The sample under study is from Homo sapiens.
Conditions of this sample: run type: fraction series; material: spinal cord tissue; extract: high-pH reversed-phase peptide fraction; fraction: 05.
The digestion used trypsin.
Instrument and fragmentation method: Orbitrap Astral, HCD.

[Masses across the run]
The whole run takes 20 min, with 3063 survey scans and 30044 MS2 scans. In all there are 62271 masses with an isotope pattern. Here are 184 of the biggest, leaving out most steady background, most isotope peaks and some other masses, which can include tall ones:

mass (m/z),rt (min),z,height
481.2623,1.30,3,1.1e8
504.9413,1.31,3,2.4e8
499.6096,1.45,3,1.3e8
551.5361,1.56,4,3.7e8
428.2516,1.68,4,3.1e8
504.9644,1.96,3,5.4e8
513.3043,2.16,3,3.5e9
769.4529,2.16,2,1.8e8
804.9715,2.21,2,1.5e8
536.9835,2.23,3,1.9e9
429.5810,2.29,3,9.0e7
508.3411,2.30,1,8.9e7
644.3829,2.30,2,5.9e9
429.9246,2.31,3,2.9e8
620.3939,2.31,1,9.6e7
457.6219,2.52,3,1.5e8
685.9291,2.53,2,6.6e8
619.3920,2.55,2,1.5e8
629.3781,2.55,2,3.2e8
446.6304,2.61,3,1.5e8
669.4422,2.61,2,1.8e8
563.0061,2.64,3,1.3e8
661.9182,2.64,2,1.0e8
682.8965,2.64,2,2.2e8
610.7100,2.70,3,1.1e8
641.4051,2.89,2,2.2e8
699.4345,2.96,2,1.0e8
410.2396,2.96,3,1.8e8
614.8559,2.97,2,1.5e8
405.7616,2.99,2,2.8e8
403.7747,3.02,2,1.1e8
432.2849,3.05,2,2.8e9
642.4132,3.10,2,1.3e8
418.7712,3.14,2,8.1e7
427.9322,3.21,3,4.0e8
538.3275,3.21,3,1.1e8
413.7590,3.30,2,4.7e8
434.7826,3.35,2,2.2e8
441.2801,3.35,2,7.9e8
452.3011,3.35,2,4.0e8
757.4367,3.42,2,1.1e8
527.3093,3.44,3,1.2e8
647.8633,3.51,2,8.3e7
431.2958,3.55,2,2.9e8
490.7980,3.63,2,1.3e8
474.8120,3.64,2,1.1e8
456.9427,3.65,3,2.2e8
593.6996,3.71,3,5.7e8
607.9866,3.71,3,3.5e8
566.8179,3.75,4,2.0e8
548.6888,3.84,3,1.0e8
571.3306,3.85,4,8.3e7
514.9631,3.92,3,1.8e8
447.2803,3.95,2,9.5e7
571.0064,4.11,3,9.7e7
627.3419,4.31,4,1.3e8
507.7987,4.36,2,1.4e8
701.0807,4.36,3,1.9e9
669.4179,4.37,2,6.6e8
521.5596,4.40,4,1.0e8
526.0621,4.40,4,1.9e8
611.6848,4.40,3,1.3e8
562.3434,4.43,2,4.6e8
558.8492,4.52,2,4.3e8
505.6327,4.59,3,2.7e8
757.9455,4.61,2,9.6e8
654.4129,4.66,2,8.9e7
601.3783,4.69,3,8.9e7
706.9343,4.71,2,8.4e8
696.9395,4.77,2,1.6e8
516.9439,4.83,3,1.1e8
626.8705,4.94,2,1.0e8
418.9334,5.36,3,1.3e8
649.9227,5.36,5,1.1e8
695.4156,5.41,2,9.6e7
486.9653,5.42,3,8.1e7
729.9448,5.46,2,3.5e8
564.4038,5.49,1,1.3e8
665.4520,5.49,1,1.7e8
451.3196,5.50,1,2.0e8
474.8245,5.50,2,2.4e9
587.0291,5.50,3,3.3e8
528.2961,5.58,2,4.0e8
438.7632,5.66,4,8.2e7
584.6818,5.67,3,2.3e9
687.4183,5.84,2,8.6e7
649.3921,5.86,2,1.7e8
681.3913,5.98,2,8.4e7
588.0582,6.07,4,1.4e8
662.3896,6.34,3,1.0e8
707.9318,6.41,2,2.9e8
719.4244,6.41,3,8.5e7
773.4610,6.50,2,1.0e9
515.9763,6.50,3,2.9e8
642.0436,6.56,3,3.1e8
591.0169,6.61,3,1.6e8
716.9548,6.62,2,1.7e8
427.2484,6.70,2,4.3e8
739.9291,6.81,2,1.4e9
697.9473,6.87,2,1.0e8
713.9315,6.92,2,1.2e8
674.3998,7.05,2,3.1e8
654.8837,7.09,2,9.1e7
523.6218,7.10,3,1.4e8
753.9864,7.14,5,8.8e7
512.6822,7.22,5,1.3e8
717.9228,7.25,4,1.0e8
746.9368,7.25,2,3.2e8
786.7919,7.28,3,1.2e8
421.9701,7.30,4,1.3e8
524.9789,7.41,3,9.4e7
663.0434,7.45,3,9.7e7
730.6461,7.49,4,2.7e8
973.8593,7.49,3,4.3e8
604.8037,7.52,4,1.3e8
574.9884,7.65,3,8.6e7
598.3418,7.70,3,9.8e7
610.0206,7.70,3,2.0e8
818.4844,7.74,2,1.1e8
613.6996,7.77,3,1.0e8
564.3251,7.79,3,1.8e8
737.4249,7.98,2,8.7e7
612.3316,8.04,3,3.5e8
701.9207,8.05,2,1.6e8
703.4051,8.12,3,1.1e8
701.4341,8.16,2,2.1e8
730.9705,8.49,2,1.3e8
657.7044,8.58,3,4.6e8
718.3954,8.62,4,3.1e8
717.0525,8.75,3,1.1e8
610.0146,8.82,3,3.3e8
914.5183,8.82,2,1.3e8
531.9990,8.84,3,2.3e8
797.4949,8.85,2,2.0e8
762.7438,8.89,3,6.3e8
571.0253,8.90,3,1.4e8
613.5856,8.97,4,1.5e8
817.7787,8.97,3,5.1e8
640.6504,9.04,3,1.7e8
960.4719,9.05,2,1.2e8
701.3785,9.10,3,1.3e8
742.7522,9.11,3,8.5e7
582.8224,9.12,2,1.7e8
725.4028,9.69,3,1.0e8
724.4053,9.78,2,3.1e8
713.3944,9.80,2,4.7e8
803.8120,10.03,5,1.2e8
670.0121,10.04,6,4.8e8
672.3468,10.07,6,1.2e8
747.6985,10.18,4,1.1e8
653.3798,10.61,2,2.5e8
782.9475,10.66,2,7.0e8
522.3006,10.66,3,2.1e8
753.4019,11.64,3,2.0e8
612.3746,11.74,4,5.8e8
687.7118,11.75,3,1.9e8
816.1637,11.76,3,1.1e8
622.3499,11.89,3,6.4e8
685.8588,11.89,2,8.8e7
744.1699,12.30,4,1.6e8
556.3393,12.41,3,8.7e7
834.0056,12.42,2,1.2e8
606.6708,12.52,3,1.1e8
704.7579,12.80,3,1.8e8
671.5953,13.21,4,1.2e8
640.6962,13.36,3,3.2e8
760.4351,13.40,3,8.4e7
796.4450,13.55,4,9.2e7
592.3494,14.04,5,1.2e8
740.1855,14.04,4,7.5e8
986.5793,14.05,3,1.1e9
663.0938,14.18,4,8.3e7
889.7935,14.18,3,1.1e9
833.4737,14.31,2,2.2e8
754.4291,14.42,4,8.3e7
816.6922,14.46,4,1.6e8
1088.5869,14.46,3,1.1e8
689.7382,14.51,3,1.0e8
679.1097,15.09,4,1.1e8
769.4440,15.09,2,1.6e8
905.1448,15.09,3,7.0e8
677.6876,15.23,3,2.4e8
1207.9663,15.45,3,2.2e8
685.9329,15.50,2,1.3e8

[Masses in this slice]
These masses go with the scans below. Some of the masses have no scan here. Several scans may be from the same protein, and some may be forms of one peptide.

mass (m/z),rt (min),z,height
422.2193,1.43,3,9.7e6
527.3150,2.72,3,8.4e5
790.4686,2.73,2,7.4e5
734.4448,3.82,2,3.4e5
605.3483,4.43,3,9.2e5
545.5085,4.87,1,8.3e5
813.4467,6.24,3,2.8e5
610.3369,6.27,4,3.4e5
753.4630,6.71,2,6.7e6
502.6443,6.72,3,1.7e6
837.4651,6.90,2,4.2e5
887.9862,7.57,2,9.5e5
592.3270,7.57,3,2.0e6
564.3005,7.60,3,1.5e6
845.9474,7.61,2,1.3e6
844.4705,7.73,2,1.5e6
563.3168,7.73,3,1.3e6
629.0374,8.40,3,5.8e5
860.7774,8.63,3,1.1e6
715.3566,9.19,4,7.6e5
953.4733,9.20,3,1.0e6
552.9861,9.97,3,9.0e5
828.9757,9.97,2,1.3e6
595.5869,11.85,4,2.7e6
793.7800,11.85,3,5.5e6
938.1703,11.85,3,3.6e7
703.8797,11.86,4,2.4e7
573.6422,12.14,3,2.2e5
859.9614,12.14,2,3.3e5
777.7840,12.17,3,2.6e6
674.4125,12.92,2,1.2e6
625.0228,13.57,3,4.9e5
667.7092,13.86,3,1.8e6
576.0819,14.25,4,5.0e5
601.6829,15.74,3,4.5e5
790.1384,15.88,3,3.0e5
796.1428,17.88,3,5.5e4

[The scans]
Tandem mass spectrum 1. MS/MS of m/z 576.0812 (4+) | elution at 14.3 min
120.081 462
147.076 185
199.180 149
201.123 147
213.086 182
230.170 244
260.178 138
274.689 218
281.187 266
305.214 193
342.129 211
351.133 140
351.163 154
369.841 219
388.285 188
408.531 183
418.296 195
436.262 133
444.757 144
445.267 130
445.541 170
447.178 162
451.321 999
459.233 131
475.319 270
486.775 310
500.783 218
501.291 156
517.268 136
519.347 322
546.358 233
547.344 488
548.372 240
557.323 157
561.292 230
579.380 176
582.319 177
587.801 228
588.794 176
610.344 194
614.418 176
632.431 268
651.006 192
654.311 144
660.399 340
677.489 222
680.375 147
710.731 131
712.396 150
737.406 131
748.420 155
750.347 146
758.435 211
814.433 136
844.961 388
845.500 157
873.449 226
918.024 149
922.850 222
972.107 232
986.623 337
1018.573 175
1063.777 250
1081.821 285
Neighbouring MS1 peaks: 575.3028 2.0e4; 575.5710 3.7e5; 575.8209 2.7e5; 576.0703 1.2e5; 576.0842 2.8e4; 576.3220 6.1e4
Leading candidate: (+304.21)-ELLQTELSGFLDAQK(+304.21) via the M+1 peak (55%); alternatively another sequence or form (45%)
Protein: Protein S100-A1 (S100A1, P23297), if the peptide is right
Assignments:
- 120.081: immonium F
- 305.214: intact tag
- 451.321: y1
- 519.347: a2
- 547.344: b2
- 579.380: y2
- 632.431: a3
- 748.420: y4-NH3
- 1018.573: b6

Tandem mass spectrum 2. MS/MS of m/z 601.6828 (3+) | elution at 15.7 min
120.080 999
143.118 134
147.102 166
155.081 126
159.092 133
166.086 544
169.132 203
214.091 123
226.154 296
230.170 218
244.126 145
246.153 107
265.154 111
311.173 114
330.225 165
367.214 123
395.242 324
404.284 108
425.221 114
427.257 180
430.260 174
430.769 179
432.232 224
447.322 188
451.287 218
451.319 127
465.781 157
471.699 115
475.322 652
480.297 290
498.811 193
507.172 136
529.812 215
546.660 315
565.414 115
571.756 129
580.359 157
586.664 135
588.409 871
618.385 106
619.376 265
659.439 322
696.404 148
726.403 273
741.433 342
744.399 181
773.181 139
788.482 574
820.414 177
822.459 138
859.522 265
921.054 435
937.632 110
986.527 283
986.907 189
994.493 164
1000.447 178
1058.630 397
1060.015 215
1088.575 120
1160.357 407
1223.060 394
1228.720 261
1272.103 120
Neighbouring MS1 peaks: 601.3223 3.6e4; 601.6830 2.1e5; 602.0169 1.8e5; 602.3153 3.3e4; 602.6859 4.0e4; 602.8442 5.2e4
Leading candidate: (+304.21)-GLIAEAAQLGPVGGVF (99%)
Protein: Fatty acid synthase (FASN, P49327)
Assignments:
- 120.080: immonium F
- 166.086: y1
- 265.154: y2
- 311.173: int GPVG
- 427.257: int LIAE
- 447.322: a2
- 475.322: b2
- 588.409: b3
- 659.439: b4
- 788.482: b5
- 859.522: b6
- 1058.630: b8
- 1228.720: b10

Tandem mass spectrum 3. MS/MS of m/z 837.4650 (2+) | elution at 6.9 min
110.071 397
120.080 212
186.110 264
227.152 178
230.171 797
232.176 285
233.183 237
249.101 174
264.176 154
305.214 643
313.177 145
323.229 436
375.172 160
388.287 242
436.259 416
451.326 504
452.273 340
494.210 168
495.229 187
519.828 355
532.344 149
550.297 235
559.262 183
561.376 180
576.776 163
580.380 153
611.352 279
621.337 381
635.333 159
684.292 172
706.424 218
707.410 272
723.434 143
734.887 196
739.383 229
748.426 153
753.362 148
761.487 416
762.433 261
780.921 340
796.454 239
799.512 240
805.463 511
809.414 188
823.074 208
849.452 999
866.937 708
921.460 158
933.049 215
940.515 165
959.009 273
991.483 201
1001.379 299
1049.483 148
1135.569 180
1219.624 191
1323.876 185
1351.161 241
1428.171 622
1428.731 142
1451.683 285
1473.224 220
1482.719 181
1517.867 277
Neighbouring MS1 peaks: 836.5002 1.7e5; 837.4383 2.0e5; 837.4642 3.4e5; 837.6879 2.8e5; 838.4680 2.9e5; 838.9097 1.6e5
Leading candidate: (+304.21)-MNALDLNM(+15.99)K(+304.21) (99%)
Protein: Heme oxygenase 2 (HMOX2, P30519)
Assignments:
- 305.214: intact tag
- 436.259: b1
- 451.326: y1
- 550.297: b2
- 621.337: b3
- 761.487: y4-CH4SO
- 849.452: b5
- 940.515: y5

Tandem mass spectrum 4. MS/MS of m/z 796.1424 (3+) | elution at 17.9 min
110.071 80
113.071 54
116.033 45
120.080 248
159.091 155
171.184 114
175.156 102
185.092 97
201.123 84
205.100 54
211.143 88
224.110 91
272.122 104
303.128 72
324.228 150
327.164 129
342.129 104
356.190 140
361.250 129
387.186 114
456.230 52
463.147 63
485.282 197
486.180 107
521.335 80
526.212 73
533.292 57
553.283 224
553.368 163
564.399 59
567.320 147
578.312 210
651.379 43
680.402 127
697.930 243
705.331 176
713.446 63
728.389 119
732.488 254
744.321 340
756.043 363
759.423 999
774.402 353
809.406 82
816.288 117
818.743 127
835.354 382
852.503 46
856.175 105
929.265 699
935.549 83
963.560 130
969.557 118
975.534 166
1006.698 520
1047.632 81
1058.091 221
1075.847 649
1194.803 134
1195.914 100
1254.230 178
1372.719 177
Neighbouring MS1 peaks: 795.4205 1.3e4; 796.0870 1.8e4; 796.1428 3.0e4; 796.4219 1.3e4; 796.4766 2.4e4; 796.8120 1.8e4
Leading candidate: (+304.21)-LPEDPLLSGLLDSPALK(+304.21) (90%)
Protein: Fatty acid synthase (FASN, P49327)
Assignments:
- 564.399: y2
- 732.488: y4
- 759.423: b4
- 969.557: b6
- 1047.632: y7

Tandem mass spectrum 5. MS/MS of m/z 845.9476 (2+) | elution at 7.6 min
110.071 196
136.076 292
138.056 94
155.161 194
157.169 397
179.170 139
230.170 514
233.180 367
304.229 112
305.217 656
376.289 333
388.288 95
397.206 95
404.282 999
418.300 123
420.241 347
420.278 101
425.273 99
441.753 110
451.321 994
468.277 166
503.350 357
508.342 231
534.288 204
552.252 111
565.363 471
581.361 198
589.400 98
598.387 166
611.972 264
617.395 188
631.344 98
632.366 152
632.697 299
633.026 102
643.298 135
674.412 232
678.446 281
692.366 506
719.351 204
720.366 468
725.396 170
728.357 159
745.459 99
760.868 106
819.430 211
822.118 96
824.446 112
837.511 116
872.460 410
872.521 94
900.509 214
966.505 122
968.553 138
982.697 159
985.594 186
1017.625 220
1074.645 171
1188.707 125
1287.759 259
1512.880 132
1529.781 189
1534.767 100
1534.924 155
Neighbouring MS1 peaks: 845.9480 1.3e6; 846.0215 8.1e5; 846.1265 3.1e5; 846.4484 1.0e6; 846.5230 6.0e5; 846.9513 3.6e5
Leading candidate: (+304.21)-DNWVFC(+57.02)GGK(+304.21) (99%)
Protein: Protein FAM3C (FAM3C, Q92520)
Assignments:
- 305.217: intact tag
- 420.241: b1
- 451.321: y1
- 508.342: y2
- 534.288: b2
- 565.363: y3
- 692.366: a3
- 720.366: b3
- 725.396: y4
- 819.430: b4
- 872.460: y5
- 966.505: b5
Likely co-fragmented peptide: (+304.21)-VVNGPEILNK(+304.21)/2 at m/z 846.02, with b2 503.350, b3 617.395, b4 674.412, y3 678.446, b6 900.509, y6 1017.625, y7 1074.645, y9 1287.759

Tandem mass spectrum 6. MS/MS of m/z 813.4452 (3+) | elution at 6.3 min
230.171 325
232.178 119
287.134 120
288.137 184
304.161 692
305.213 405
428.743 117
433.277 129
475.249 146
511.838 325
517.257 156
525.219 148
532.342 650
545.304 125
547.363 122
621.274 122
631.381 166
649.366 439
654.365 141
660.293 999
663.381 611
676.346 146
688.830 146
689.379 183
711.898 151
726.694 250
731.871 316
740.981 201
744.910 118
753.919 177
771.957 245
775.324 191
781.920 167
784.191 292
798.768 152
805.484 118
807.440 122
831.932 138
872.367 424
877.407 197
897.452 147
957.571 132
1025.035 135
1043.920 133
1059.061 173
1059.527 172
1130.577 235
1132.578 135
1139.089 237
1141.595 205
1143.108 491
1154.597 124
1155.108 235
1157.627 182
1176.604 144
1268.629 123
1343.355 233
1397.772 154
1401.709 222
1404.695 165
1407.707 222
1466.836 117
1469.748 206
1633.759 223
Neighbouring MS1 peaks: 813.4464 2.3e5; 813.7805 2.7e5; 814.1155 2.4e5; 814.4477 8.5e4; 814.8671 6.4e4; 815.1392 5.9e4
Leading candidate: (+304.21)-AGVMLTVGTK(+304.21)PDGSPDER (99%)
Protein: Transient receptor potential cation channel subfamily V member 2 (TRPV2, Q9Y5S1)
Assignments:
- 287.134: y2-NH3
- 288.137: int GVM
- 304.161: y2
- 305.213: intact tag
- 433.277: b2
- 532.342: b3
- 660.293: y6
- 663.381: b4
- 731.871: y11^2
- 775.324: y7
- 807.440: parent-H2O^3
- 831.932: y13^2
- 872.367: y8
- 1059.061: b16-H2O^2

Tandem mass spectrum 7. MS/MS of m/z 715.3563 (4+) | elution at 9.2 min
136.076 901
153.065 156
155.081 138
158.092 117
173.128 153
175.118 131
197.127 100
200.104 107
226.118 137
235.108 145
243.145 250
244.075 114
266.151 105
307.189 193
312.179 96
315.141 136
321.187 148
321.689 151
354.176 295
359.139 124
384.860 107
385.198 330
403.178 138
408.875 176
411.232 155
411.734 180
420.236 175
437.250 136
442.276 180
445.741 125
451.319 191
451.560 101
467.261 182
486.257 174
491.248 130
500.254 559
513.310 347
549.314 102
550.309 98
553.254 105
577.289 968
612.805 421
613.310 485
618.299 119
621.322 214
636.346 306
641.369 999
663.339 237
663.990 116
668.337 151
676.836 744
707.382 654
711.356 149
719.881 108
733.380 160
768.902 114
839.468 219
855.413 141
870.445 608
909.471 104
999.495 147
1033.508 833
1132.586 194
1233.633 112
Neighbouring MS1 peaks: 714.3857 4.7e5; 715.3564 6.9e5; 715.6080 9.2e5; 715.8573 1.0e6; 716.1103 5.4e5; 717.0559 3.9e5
Leading candidate: (+304.21)-HAQPTC(+57.02)PGAQLC(+57.02)TVYYASLNFR (99%)
Protein: Fatty acid synthase (FASN, P49327)
Assignments:
- 136.076: immonium Y
- 155.081: int PG
- 158.092: y1-NH3
- 175.118: y1
- 200.104: int AQ
- 226.118: int QP
- 235.108: int YA
- 312.179: b3-H2O^2
- 321.187: b3^2
- 354.176: int PGAQ
- 359.139: int PTC(+57.02)
- 411.232: b5-H2O^2
- 420.236: b5^2
- 442.276: b1
- 467.261: int PGAQL
- 491.248: b6-H2O^2
- 500.254: b6^2
- 513.310: b2
- 549.314: y4
- 577.289: b8^2
- 612.805: b9^2
- 613.310: b9^2 13C
- 636.346: y5
- 641.369: b3
- 676.836: b10^2
- 707.382: y6
- 733.380: b11^2
- 839.468: b5
- 855.413: b13-NH3^2
- 870.445: y7
- 999.495: b6
- 1033.508: y8
- 1132.586: y9
- 1233.633: y10

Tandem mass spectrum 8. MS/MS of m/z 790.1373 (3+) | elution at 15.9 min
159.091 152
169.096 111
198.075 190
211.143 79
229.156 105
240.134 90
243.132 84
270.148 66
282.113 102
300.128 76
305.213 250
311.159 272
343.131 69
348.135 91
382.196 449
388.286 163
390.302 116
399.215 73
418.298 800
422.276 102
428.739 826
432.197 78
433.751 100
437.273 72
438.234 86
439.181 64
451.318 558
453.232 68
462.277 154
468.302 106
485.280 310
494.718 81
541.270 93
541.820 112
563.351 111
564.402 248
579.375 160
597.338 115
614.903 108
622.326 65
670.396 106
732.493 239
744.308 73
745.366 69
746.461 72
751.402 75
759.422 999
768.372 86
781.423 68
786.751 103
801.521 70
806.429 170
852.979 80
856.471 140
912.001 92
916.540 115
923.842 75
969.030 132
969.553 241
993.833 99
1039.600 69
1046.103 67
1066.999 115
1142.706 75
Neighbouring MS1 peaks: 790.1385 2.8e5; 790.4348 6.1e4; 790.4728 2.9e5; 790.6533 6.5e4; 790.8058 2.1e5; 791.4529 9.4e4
Against scan 4, the neutral mass is about 18.02 Da lighter. The peaks in common include scan 4's b4, b6, y2 and y4.
Leading candidate: (+304.21)-LPEDPLLSGLLDS(-18.01)PALK(+304.21) (75%); alternatively (+304.21)-LPEDPLLSGLLD(-18.01)SPALK(+304.21) (10%)
Protein: Fatty acid synthase (FASN, P49327)
Assignments (best match):
- 305.213: intact tag
- 390.302: a1
- 418.298: b1
- 439.181: int PEDP
- 451.318: y1
- 564.402: y2
- 732.493: y4
- 759.422: b4
- 801.521: y5
- 856.471: b5
- 916.540: y6
- 969.553: b6
- 1142.706: y8

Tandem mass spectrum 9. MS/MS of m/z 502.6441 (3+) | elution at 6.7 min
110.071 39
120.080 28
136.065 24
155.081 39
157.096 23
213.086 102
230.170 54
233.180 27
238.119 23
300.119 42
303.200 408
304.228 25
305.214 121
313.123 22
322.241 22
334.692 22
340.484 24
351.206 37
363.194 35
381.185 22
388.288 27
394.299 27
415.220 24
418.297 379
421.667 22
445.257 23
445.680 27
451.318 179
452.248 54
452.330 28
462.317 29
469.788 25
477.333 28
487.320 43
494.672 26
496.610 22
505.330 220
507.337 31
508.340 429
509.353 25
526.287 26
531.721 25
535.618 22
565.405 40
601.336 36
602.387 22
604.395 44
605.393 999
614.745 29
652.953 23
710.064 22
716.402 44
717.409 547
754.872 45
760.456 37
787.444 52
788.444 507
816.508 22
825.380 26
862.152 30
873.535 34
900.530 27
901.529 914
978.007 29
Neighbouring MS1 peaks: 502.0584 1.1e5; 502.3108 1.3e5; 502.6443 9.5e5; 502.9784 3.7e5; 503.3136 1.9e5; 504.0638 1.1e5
Leading candidate: (+304.21)-LSPDAIPGK(+304.21) (99%)
Protein: Fatty acid synthase (FASN, P49327)
Assignments:
- 155.081: int PG
- 213.086: int PD
- 300.119: int SPD
- 303.200: y3^2
- 305.214: intact tag
- 418.297: b1
- 451.318: y1
- 477.333: a2
- 487.320: b2-H2O
- 505.330: b2
- 508.340: y2
- 602.387: b3
- 605.393: y3
- 717.409: b4
- 788.444: b5
- 873.535: a6
- 901.529: b6

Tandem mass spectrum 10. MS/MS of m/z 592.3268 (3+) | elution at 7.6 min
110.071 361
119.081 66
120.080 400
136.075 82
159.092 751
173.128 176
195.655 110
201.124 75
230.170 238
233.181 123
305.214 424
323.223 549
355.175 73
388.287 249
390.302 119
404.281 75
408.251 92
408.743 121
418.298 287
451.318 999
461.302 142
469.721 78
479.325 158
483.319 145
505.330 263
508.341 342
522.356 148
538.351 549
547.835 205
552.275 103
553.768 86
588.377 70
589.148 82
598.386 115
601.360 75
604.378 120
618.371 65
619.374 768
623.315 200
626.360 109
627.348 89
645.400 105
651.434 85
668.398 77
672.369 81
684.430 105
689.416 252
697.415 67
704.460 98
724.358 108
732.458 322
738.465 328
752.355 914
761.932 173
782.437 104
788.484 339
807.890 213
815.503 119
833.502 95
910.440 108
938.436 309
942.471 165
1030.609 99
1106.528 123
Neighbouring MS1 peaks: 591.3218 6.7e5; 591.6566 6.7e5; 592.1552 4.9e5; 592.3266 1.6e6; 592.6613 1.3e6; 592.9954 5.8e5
Leading candidate: (+304.21)-SC(+57.02)AEWVSLSK(+304.21) (99%)
Protein: ATP synthase peripheral stalk subunit d, mitochondrial (ATP5PD, O75947)
Assignments:
- 159.092: immonium W
- 305.214: intact tag
- 451.318: y1
- 538.351: y2
- 552.275: b2
- 623.315: b3
- 651.434: y3
- 724.358: a4
- 738.465: y4
- 752.355: b4
- 910.440: a5
- 938.436: b5
- 1106.528: b7-H2O

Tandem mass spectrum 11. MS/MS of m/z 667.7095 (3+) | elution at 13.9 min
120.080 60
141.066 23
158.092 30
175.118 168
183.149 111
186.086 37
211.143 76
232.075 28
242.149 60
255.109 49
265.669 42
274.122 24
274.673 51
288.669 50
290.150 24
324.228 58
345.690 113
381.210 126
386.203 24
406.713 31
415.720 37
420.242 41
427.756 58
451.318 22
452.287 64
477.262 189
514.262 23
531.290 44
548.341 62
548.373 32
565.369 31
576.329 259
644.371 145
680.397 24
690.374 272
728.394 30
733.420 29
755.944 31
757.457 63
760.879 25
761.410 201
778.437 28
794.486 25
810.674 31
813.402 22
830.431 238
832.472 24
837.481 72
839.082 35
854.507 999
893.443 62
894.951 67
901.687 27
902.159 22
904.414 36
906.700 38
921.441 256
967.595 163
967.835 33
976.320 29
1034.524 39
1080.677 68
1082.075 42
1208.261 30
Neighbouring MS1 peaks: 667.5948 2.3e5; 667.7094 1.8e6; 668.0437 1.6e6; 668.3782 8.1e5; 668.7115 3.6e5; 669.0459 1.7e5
Leading candidate: (+304.21)-DGVNAC(+57.02)ILPLLQIDR (99%)
Protein: Transient receptor potential cation channel subfamily V member 2 (TRPV2, Q9Y5S1)
Assignments:
- 158.092: y1-NH3
- 175.118: y1
- 183.149: int LP-CO
- 186.086: int NA
- 211.143: int LP
- 232.075: int AC(+57.02)
- 242.149: int LQ
- 274.122: int C(+57.02)I
- 290.150: y2
- 324.228: int ILP
- 386.203: y3-NH3
- 420.242: b1
- 427.756: y7^2
- 452.287: int PLLQ
- 477.262: b2
- 514.262: y4-NH3
- 531.290: y4
- 548.341: a3
- 565.369: int PLLQI
- 576.329: b3
- 644.371: y5
- 680.397: int PLLQID
- 690.374: b4
- 733.420: a5
- 757.457: y6
- 761.410: b5
- 837.481: y7-NH3
- 854.507: y7
- 893.443: a6
- 904.414: b6-NH3
- 921.441: b6
- 967.595: y8
- 1034.524: b7
- 1080.677: y9

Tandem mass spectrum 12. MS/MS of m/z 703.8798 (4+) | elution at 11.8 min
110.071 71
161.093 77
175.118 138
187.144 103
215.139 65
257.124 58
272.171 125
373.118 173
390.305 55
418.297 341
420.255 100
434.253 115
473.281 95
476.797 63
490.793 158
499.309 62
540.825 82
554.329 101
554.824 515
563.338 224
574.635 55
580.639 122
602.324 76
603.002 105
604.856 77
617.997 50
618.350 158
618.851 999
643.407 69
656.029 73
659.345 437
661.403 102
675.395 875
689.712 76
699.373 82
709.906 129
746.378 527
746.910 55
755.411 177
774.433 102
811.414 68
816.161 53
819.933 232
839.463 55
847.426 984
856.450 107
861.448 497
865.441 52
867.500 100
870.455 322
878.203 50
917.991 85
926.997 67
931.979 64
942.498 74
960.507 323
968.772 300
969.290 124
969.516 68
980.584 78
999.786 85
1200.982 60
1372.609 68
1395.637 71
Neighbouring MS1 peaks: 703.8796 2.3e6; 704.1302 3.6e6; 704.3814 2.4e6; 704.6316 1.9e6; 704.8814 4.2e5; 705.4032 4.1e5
Leading candidate: (+304.21)-IPQSHIQQIC(+57.02)ETILTSGENLAR (99%)
Protein: Glutathione S-transferase LANCL1 (LANCL1, O43813)
Assignments:
- 110.071: immonium H
- 175.118: y1
- 187.144: int TI-CO
- 215.139: int TI
- 257.124: int QQ
- 390.305: a1
- 418.297: b1
- 434.253: b5^2
- 473.281: y4
- 490.793: b6^2
- 554.824: b7^2
- 602.324: y5
- 618.851: b8^2
- 643.407: b3
- 659.345: y6
- 675.395: b9^2
- 699.373: parent-H2O^4
- 746.378: y7
- 755.411: b10^2
- 811.414: b11-NH3^2
- 819.933: b11^2
- 847.426: y8
- 861.448: b12-H2O^2
- 867.500: b5
- 870.455: b12^2
- 917.991: b13-H2O^2
- 926.997: b13^2
- 942.498: y9-H2O
- 960.507: y9
- 980.584: b6

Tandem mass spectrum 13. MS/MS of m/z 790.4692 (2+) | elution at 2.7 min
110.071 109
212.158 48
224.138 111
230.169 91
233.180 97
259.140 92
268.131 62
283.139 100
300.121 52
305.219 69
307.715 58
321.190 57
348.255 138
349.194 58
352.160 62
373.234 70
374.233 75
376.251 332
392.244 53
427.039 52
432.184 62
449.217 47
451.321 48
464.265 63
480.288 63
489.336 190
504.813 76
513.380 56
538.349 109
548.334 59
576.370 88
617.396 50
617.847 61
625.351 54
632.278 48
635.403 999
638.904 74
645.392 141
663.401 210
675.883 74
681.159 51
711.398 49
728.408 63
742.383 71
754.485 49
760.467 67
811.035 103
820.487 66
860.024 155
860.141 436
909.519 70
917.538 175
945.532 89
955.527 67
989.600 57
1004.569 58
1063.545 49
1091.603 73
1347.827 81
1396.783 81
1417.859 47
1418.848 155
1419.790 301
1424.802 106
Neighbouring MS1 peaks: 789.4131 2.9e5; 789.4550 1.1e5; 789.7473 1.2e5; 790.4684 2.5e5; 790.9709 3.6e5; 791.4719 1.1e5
Leading candidate: (+304.21)-ALSSPGQPSK(+304.21) (99%)
Protein: Mothers against decapentaplegic homolog 5 (SMAD5, Q99717)
Assignments:
- 283.139: int PGQ
- 348.255: a1
- 376.251: b1
- 451.321: y1
- 489.336: b2
- 538.349: y2
- 576.370: b3
- 617.396: y3-H2O
- 635.403: y3
- 645.392: b4-H2O
- 663.401: b4
- 820.487: y5
- 917.538: y6
- 945.532: b7
- 1004.569: y7
- 1091.603: y8

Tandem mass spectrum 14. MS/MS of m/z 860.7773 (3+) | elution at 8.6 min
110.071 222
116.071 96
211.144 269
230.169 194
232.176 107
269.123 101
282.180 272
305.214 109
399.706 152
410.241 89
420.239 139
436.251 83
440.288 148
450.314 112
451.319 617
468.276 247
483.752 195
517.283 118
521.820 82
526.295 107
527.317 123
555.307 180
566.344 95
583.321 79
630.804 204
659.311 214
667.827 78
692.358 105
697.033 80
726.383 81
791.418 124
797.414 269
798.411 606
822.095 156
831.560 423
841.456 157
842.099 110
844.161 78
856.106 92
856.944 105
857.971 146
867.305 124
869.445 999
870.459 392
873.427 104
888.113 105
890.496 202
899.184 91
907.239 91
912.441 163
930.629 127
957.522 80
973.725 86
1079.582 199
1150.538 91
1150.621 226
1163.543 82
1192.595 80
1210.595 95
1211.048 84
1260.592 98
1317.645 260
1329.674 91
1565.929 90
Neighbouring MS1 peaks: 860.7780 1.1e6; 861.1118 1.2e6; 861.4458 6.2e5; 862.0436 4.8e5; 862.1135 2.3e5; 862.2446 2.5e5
Leading candidate: (+304.21)-YSWGAPLAIGPGGHDAC(+57.02)DK(+304.21) (99%)
Protein: MAP7 domain-containing protein 2 (MAP7D2, Q96T17)
Assignments:
- 110.071: immonium H
- 211.144: int PL
- 269.123: int GPGG
- 282.180: int APL
- 305.214: intact tag
- 451.319: y1
- 468.276: b1
- 527.317: a2
- 555.307: b2
- 566.344: y2
- 630.804: y9^2
- 659.311: y10^2
- 726.383: y3
- 797.414: y4
- 798.411: b4
- 841.456: a5
- 869.445: b5
- 912.441: y5
- 1079.582: b7
- 1150.621: b8
- 1163.543: y8
- 1260.592: y9

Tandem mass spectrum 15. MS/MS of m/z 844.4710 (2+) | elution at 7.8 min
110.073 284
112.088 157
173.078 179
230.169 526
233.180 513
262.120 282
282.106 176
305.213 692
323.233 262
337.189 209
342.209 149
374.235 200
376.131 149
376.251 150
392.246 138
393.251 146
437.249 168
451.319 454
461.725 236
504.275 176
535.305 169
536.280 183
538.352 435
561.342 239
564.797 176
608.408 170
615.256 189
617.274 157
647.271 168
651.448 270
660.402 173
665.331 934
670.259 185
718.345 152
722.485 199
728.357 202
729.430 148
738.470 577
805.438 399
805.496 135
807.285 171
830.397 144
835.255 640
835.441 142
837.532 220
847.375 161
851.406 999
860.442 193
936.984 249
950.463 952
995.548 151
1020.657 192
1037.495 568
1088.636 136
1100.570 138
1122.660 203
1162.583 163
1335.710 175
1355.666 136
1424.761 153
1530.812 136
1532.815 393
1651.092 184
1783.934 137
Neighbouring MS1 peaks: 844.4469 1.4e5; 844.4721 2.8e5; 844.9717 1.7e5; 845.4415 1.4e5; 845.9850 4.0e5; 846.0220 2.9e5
Against scan 10, the neutral mass is about 87.03 Da lighter. Shared peaks include scan 10's y1, y2, y3 and y4. Shifted by that mass: scan 10's b3 to 536.280 (b2 here), b4 to 665.331 (b3 here), b5 to 851.406 (b4 here).
Leading candidate: (+304.21)-C(+57.02)AEWVSLSK(+304.21) (98%)
Protein: ATP synthase peripheral stalk subunit d, mitochondrial (ATP5PD, O75947)
Assignments:
- 305.213: intact tag
- 437.249: a1
- 451.319: y1
- 536.280: b2
- 538.352: y2
- 651.448: y3
- 665.331: b3
- 738.470: y4
- 837.532: y5
- 851.406: b4
- 950.463: b5
- 1037.495: b6

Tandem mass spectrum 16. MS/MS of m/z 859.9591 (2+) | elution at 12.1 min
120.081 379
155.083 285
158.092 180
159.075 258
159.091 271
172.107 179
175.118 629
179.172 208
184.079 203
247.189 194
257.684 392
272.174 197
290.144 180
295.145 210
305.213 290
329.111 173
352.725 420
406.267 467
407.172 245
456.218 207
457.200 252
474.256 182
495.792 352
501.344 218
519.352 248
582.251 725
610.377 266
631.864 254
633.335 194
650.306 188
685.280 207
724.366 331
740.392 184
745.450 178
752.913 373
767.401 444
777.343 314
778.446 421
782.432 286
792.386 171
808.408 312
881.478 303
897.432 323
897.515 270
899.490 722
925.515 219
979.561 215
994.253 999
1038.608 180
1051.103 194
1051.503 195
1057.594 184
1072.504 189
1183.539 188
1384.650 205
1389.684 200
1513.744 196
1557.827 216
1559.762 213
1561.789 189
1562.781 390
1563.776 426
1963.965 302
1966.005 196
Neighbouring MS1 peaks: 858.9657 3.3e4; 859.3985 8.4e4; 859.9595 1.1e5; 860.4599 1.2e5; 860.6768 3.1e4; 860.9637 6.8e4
Leading candidate: (+304.21)-TIQMFLVYEDR (99%)
Protein: Transforming growth factor-beta receptor-associated protein 1 (TGFBRAP1, Q8WUH2)
Assignments:
- 120.081: immonium F
- 158.092: y1-NH3
- 175.118: y1
- 290.144: y2
- 305.213: intact tag
- 406.267: b1
- 407.172: int QMF
- 501.344: b2-H2O
- 519.352: b2
- 582.251: y4
- 778.446: b4
- 897.515: a5
- 925.515: b5
- 1038.608: b6
- 1072.504: y8
- 1183.539: y9-NH3

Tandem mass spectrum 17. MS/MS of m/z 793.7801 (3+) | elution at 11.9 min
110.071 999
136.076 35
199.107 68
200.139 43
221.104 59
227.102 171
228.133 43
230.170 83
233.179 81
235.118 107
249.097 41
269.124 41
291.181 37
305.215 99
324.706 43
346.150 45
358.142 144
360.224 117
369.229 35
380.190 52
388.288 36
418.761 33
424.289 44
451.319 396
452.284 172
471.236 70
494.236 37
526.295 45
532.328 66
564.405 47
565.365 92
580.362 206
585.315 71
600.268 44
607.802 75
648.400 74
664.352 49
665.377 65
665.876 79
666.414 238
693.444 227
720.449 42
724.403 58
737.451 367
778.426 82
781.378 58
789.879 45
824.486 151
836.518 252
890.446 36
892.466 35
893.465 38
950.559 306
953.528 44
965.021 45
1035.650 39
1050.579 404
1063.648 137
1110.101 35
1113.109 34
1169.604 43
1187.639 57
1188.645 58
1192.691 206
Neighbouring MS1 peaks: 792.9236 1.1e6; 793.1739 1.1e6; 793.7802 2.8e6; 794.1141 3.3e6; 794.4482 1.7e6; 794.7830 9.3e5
Leading candidate: (+304.21)-FLTAVNLEHPEMLEK(+304.21) (99%)
Protein: Glutathione S-transferase kappa 1 (GSTK1, Q9Y2Q3)
Assignments:
- 110.071: immonium H
- 199.107: int PE-CO
- 200.139: int NL-CO
- 227.102: int PE
- 228.133: int NL
- 235.118: int HP
- 305.215: intact tag
- 358.142: int PEM
- 380.190: int LEH
- 424.289: a1
- 451.319: y1
- 452.284: b1
- 494.236: int NLEH
- 565.365: b2
- 580.362: y2
- 585.315: y7-H2O^2
- 600.268: int PEMLE
- 648.400: b3-H2O
- 665.377: b9^2
- 665.876: b9^2 13C
- 666.414: b3
- 693.444: y3
- 737.451: b4
- 778.426: b11^2
- 824.486: y4
- 836.518: b5
- 950.559: b6
- 953.528: y5
- 1035.650: a7
- 1050.579: y6
- 1063.648: b7
- 1187.639: y7
- 1188.645: y7 13C
- 1192.691: b8

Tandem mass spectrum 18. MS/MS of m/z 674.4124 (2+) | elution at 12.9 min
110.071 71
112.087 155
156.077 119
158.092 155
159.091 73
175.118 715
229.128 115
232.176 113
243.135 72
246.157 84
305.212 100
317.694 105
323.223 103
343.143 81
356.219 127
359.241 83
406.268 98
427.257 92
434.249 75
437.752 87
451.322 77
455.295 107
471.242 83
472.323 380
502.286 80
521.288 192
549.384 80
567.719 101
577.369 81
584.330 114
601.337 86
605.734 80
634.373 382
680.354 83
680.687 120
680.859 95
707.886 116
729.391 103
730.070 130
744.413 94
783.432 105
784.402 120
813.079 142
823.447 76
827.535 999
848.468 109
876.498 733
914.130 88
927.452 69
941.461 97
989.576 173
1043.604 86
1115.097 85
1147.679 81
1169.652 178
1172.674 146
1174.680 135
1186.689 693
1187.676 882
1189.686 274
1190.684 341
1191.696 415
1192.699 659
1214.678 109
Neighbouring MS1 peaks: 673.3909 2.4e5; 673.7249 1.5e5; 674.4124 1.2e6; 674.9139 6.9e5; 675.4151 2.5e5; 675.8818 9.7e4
Leading candidate: (+304.21)-TDLIELLAR (99%)
Protein: Protein furry homolog-like (FRYL, O94915)
Assignments:
- 112.087: immonium R-NH3
- 158.092: y1-NH3
- 175.118: y1
- 229.128: y2-NH3
- 246.157: y2
- 305.212: intact tag
- 356.219: int LIE
- 359.241: y3
- 427.257: int ELLA
- 455.295: y4-NH3
- 471.242: int DLIE
- 472.323: y4
- 521.288: b2
- 634.373: b3
- 827.535: y7
- 876.498: b5
- 989.576: b6

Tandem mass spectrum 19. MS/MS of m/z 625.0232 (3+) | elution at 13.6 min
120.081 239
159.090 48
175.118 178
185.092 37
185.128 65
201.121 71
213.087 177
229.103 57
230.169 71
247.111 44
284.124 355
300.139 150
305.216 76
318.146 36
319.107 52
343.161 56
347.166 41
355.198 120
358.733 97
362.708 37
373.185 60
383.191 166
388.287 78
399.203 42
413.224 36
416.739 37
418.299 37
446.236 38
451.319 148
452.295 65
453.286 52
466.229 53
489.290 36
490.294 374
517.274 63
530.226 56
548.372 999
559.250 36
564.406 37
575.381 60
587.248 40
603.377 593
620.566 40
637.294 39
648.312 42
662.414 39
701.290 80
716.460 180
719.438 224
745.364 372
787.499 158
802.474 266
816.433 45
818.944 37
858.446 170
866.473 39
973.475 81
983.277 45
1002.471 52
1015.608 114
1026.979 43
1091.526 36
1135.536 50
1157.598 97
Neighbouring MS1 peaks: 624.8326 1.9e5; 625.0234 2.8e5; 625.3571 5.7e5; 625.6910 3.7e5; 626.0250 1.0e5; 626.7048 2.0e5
Leading candidate: (+304.21)-GQLIALDLPMAVGDR (99%)
Protein: Sodium channel protein type 7 subunit alpha (SCN7A, Q01118)
Assignments:
- 175.118: y1
- 300.139: int PMA
- 305.216: intact tag
- 343.161: int AVGD
- 347.166: y3
- 373.185: y7^2
- 399.203: int PMAV
- 413.224: int LPMA
- 446.236: y4
- 490.294: b2
- 517.274: y5
- 575.381: a3
- 603.377: b3
- 648.312: y6
- 716.460: b4
- 745.364: y7
- 787.499: b5
- 858.446: y8
- 973.475: y9
- 1015.608: b7
- 1157.598: y11

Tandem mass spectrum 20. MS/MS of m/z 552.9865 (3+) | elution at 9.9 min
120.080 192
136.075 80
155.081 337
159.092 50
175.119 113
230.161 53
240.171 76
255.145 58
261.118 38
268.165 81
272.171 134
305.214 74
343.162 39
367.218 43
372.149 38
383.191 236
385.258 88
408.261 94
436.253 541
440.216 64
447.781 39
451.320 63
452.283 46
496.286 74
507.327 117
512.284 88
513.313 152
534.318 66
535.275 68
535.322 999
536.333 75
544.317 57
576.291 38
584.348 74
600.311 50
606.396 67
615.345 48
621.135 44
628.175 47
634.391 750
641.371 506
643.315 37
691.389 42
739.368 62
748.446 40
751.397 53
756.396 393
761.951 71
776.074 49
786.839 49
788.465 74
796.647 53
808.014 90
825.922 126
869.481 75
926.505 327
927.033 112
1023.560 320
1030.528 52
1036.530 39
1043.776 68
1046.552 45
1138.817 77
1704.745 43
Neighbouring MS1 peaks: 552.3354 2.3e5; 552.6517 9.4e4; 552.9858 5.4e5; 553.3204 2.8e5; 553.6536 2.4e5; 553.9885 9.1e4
Leading candidate: (+304.21)-MVVPGLDGAQIPR (99%)
Protein: Fatty acid synthase (FASN, P49327)
Assignments:
- 155.081: int PG
- 175.119: y1
- 255.145: y2-NH3
- 268.165: int PGL
- 272.171: y2
- 305.214: intact tag
- 343.162: int GLDG
- 372.149: int DGAQ
- 383.191: int PGLD
- 385.258: y3
- 408.261: a1
- 436.253: b1
- 440.216: int PGLDG
- 496.286: y4-NH3
- 507.327: a2
- 512.284: y10^2
- 513.313: y4
- 535.322: b2
- 584.348: y5
- 606.396: a3
- 634.391: b3
- 641.371: y6
- 739.368: y7-NH3
- 756.396: y7
- 788.465: b5
- 869.481: y8
- 926.505: y9
- 1023.560: y10

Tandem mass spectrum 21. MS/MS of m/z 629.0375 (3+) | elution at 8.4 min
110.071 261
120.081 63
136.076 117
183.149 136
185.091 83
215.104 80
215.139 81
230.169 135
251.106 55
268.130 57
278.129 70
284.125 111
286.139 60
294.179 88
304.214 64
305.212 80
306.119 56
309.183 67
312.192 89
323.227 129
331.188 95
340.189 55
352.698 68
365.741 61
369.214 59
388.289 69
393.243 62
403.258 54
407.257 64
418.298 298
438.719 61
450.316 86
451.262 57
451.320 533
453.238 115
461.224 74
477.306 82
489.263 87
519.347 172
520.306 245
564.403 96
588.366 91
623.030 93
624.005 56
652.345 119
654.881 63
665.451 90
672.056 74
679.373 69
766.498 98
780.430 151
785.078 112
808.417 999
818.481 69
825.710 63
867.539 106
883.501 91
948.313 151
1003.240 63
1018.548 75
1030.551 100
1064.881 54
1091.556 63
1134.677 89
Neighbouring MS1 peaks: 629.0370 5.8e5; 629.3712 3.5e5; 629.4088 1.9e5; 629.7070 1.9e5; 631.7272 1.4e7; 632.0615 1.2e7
Leading candidate: (+304.21)-ITC(+57.02)EPITTTLK(+304.21) (99%)
Protein: Sodium channel protein type 7 subunit alpha (SCN7A, Q01118)
Assignments:
- 294.179: int PIT-H2O
- 305.212: intact tag
- 312.192: int PIT
- 418.298: b1
- 451.320: y1
- 519.347: b2
- 564.403: y2
- 623.030: parent-H2O^3
- 665.451: y3
- 679.373: b3
- 766.498: y4
- 808.417: b4
- 867.539: y5
- 1018.548: b6

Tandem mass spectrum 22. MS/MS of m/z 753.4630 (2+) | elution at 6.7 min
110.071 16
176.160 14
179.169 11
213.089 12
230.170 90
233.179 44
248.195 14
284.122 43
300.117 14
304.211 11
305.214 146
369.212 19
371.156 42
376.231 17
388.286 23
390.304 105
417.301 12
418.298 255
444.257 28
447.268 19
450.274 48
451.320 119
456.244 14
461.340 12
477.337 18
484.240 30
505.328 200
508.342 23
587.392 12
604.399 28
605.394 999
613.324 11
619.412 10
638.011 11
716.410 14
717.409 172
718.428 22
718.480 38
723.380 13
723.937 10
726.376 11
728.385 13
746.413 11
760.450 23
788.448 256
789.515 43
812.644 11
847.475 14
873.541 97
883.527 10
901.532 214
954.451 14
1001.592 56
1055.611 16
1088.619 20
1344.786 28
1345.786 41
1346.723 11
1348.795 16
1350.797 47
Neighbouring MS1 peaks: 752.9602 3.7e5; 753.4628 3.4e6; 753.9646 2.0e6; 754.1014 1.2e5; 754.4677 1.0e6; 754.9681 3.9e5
Same neutral mass as scan 9, at another charge and at about the same time. Recurring here: that scan's b1, b2, b4, b5, b6, y1, y2 and y3.
Leading candidate: (+304.21)-LSPDAIPGK(+304.21) (99%)
Protein: Fatty acid synthase (FASN, P49327)
Assignments:
- 213.089: int PD
- 284.122: int PDA
- 300.117: int SPD
- 305.214: intact tag
- 371.156: int SPDA
- 390.304: a1
- 418.298: b1
- 444.257: y6-NH3^2
- 451.320: y1
- 477.337: a2
- 505.328: b2
- 508.342: y2
- 605.394: y3
- 717.409: b4
- 718.480: y4
- 760.450: a5
- 788.448: b5
- 789.515: y5
- 873.541: a6
- 883.527: b6-H2O
- 901.532: b6
- 1001.592: y7
- 1055.611: b8
- 1088.619: y8

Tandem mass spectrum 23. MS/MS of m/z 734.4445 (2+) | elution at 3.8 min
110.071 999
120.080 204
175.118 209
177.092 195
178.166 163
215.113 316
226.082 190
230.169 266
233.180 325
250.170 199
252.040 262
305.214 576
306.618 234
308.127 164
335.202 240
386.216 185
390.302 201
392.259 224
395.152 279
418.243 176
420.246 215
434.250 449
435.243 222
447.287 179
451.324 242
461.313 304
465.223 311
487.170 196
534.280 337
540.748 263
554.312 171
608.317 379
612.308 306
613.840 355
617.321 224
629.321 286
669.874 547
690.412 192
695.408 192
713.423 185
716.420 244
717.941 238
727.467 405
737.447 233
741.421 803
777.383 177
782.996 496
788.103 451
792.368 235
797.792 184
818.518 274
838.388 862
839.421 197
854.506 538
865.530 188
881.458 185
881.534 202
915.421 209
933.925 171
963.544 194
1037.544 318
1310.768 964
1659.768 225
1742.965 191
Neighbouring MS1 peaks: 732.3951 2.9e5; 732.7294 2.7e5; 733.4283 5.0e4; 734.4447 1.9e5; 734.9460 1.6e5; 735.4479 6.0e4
Leading candidate: (+304.21)-LGEHLYK(+304.21) (80%); alternatively another sequence or form (20%)
Protein: Transportin-3 (TNPO3, Q9Y5L0), if the peptide is right
Assignments:
- 110.071: immonium H
- 305.214: intact tag
- 390.302: a1
- 451.324: y1
- 713.423: a4
- 727.467: y3
- 741.421: b4
- 854.506: b5

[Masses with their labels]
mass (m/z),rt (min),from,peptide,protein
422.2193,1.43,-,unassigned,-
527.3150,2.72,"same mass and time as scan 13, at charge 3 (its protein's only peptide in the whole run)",(+304.21)-ALSSPGQPSK(+304.21),SMAD5 (rests on one peptide)
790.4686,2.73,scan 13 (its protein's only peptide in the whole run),(+304.21)-ALSSPGQPSK(+304.21),SMAD5 (rests on one peptide)
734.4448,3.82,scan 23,(+304.21)-LGEHLYK(+304.21) (uncertain),"TNPO3, if the peptide is right"
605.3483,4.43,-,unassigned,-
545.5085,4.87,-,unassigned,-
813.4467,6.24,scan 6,(+304.21)-AGVMLTVGTK(+304.21)PDGSPDER,TRPV2
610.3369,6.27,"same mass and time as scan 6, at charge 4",(+304.21)-AGVMLTVGTK(+304.21)PDGSPDER,TRPV2
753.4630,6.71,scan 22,(+304.21)-LSPDAIPGK(+304.21),FASN
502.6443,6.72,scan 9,(+304.21)-LSPDAIPGK(+304.21),FASN
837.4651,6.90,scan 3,(+304.21)-MNALDLNM(+15.99)K(+304.21),HMOX2
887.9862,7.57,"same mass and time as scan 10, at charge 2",(+304.21)-SC(+57.02)AEWVSLSK(+304.21),ATP5PD
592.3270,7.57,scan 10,(+304.21)-SC(+57.02)AEWVSLSK(+304.21),ATP5PD
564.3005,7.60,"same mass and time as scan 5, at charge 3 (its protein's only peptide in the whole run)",(+304.21)-DNWVFC(+57.02)GGK(+304.21),FAM3C (rests on one peptide)
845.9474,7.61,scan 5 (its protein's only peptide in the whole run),(+304.21)-DNWVFC(+57.02)GGK(+304.21),FAM3C (rests on one peptide)
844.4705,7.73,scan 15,(+304.21)-C(+57.02)AEWVSLSK(+304.21),ATP5PD
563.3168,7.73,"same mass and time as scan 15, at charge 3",(+304.21)-C(+57.02)AEWVSLSK(+304.21),ATP5PD
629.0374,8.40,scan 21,(+304.21)-ITC(+57.02)EPITTTLK(+304.21),SCN7A
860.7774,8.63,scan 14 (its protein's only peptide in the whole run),(+304.21)-YSWGAPLAIGPGGHDAC(+57.02)DK(+304.21),MAP7D2 (rests on one peptide)
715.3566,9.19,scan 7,(+304.21)-HAQPTC(+57.02)PGAQLC(+57.02)TVYYASLNFR,FASN
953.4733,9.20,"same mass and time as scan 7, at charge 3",(+304.21)-HAQPTC(+57.02)PGAQLC(+57.02)TVYYASLNFR,FASN
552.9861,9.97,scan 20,(+304.21)-MVVPGLDGAQIPR,FASN
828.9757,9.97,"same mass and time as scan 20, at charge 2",(+304.21)-MVVPGLDGAQIPR,FASN
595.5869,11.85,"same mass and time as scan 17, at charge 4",(+304.21)-FLTAVNLEHPEMLEK(+304.21),GSTK1
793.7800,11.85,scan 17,(+304.21)-FLTAVNLEHPEMLEK(+304.21),GSTK1
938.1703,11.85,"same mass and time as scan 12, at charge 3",(+304.21)-IPQSHIQQIC(+57.02)ETILTSGENLAR,LANCL1
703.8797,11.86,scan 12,(+304.21)-IPQSHIQQIC(+57.02)ETILTSGENLAR,LANCL1
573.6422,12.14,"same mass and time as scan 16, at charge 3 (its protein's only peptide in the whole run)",(+304.21)-TIQMFLVYEDR,TGFBRAP1 (rests on one peptide)
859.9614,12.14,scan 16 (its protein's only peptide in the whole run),(+304.21)-TIQMFLVYEDR,TGFBRAP1 (rests on one peptide)
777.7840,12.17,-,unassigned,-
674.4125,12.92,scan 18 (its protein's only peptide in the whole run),(+304.21)-TDLIELLAR,FRYL (rests on one peptide)
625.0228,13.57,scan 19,(+304.21)-GQLIALDLPMAVGDR,SCN7A
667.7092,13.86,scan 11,(+304.21)-DGVNAC(+57.02)ILPLLQIDR,TRPV2
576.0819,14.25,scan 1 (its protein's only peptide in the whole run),(+304.21)-ELLQTELSGFLDAQK(+304.21) via the M+1 peak (uncertain),"S100A1, if the peptide is right (rests on one peptide)"
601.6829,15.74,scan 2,(+304.21)-GLIAEAAQLGPVGGVF,FASN
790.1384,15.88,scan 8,(+304.21)-LPEDPLLSGLLDS(-18.01)PALK(+304.21) (site uncertain),FASN
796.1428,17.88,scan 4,(+304.21)-LPEDPLLSGLLDSPALK(+304.21),FASN

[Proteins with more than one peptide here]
- Scans 2, 4, 7, 8, 9, 20 and 22: 5 peptides of Fatty acid synthase (FASN, P49327). These scans cover residues 1159-1171, 1209-1225, 1553-1574, 1583-1591 and 1954-1969 of its 2511 residues.
- Scans 6 and 11: 2 peptides of Transient receptor potential cation channel subfamily V member 2 (TRPV2, Q9Y5S1). These scans cover residues 129-143 and 684-701 of its 764 residues.
- Scans 10 and 15: 2 peptides of ATP synthase peripheral stalk subunit d, mitochondrial (ATP5PD, O75947). These scans cover residues 100-109 of its 161 residues.
- Scans 19 and 21: 2 peptides of Sodium channel protein type 7 subunit alpha (SCN7A, Q01118). These scans cover residues 1557-1571 and 1611-1621 of its 1682 residues.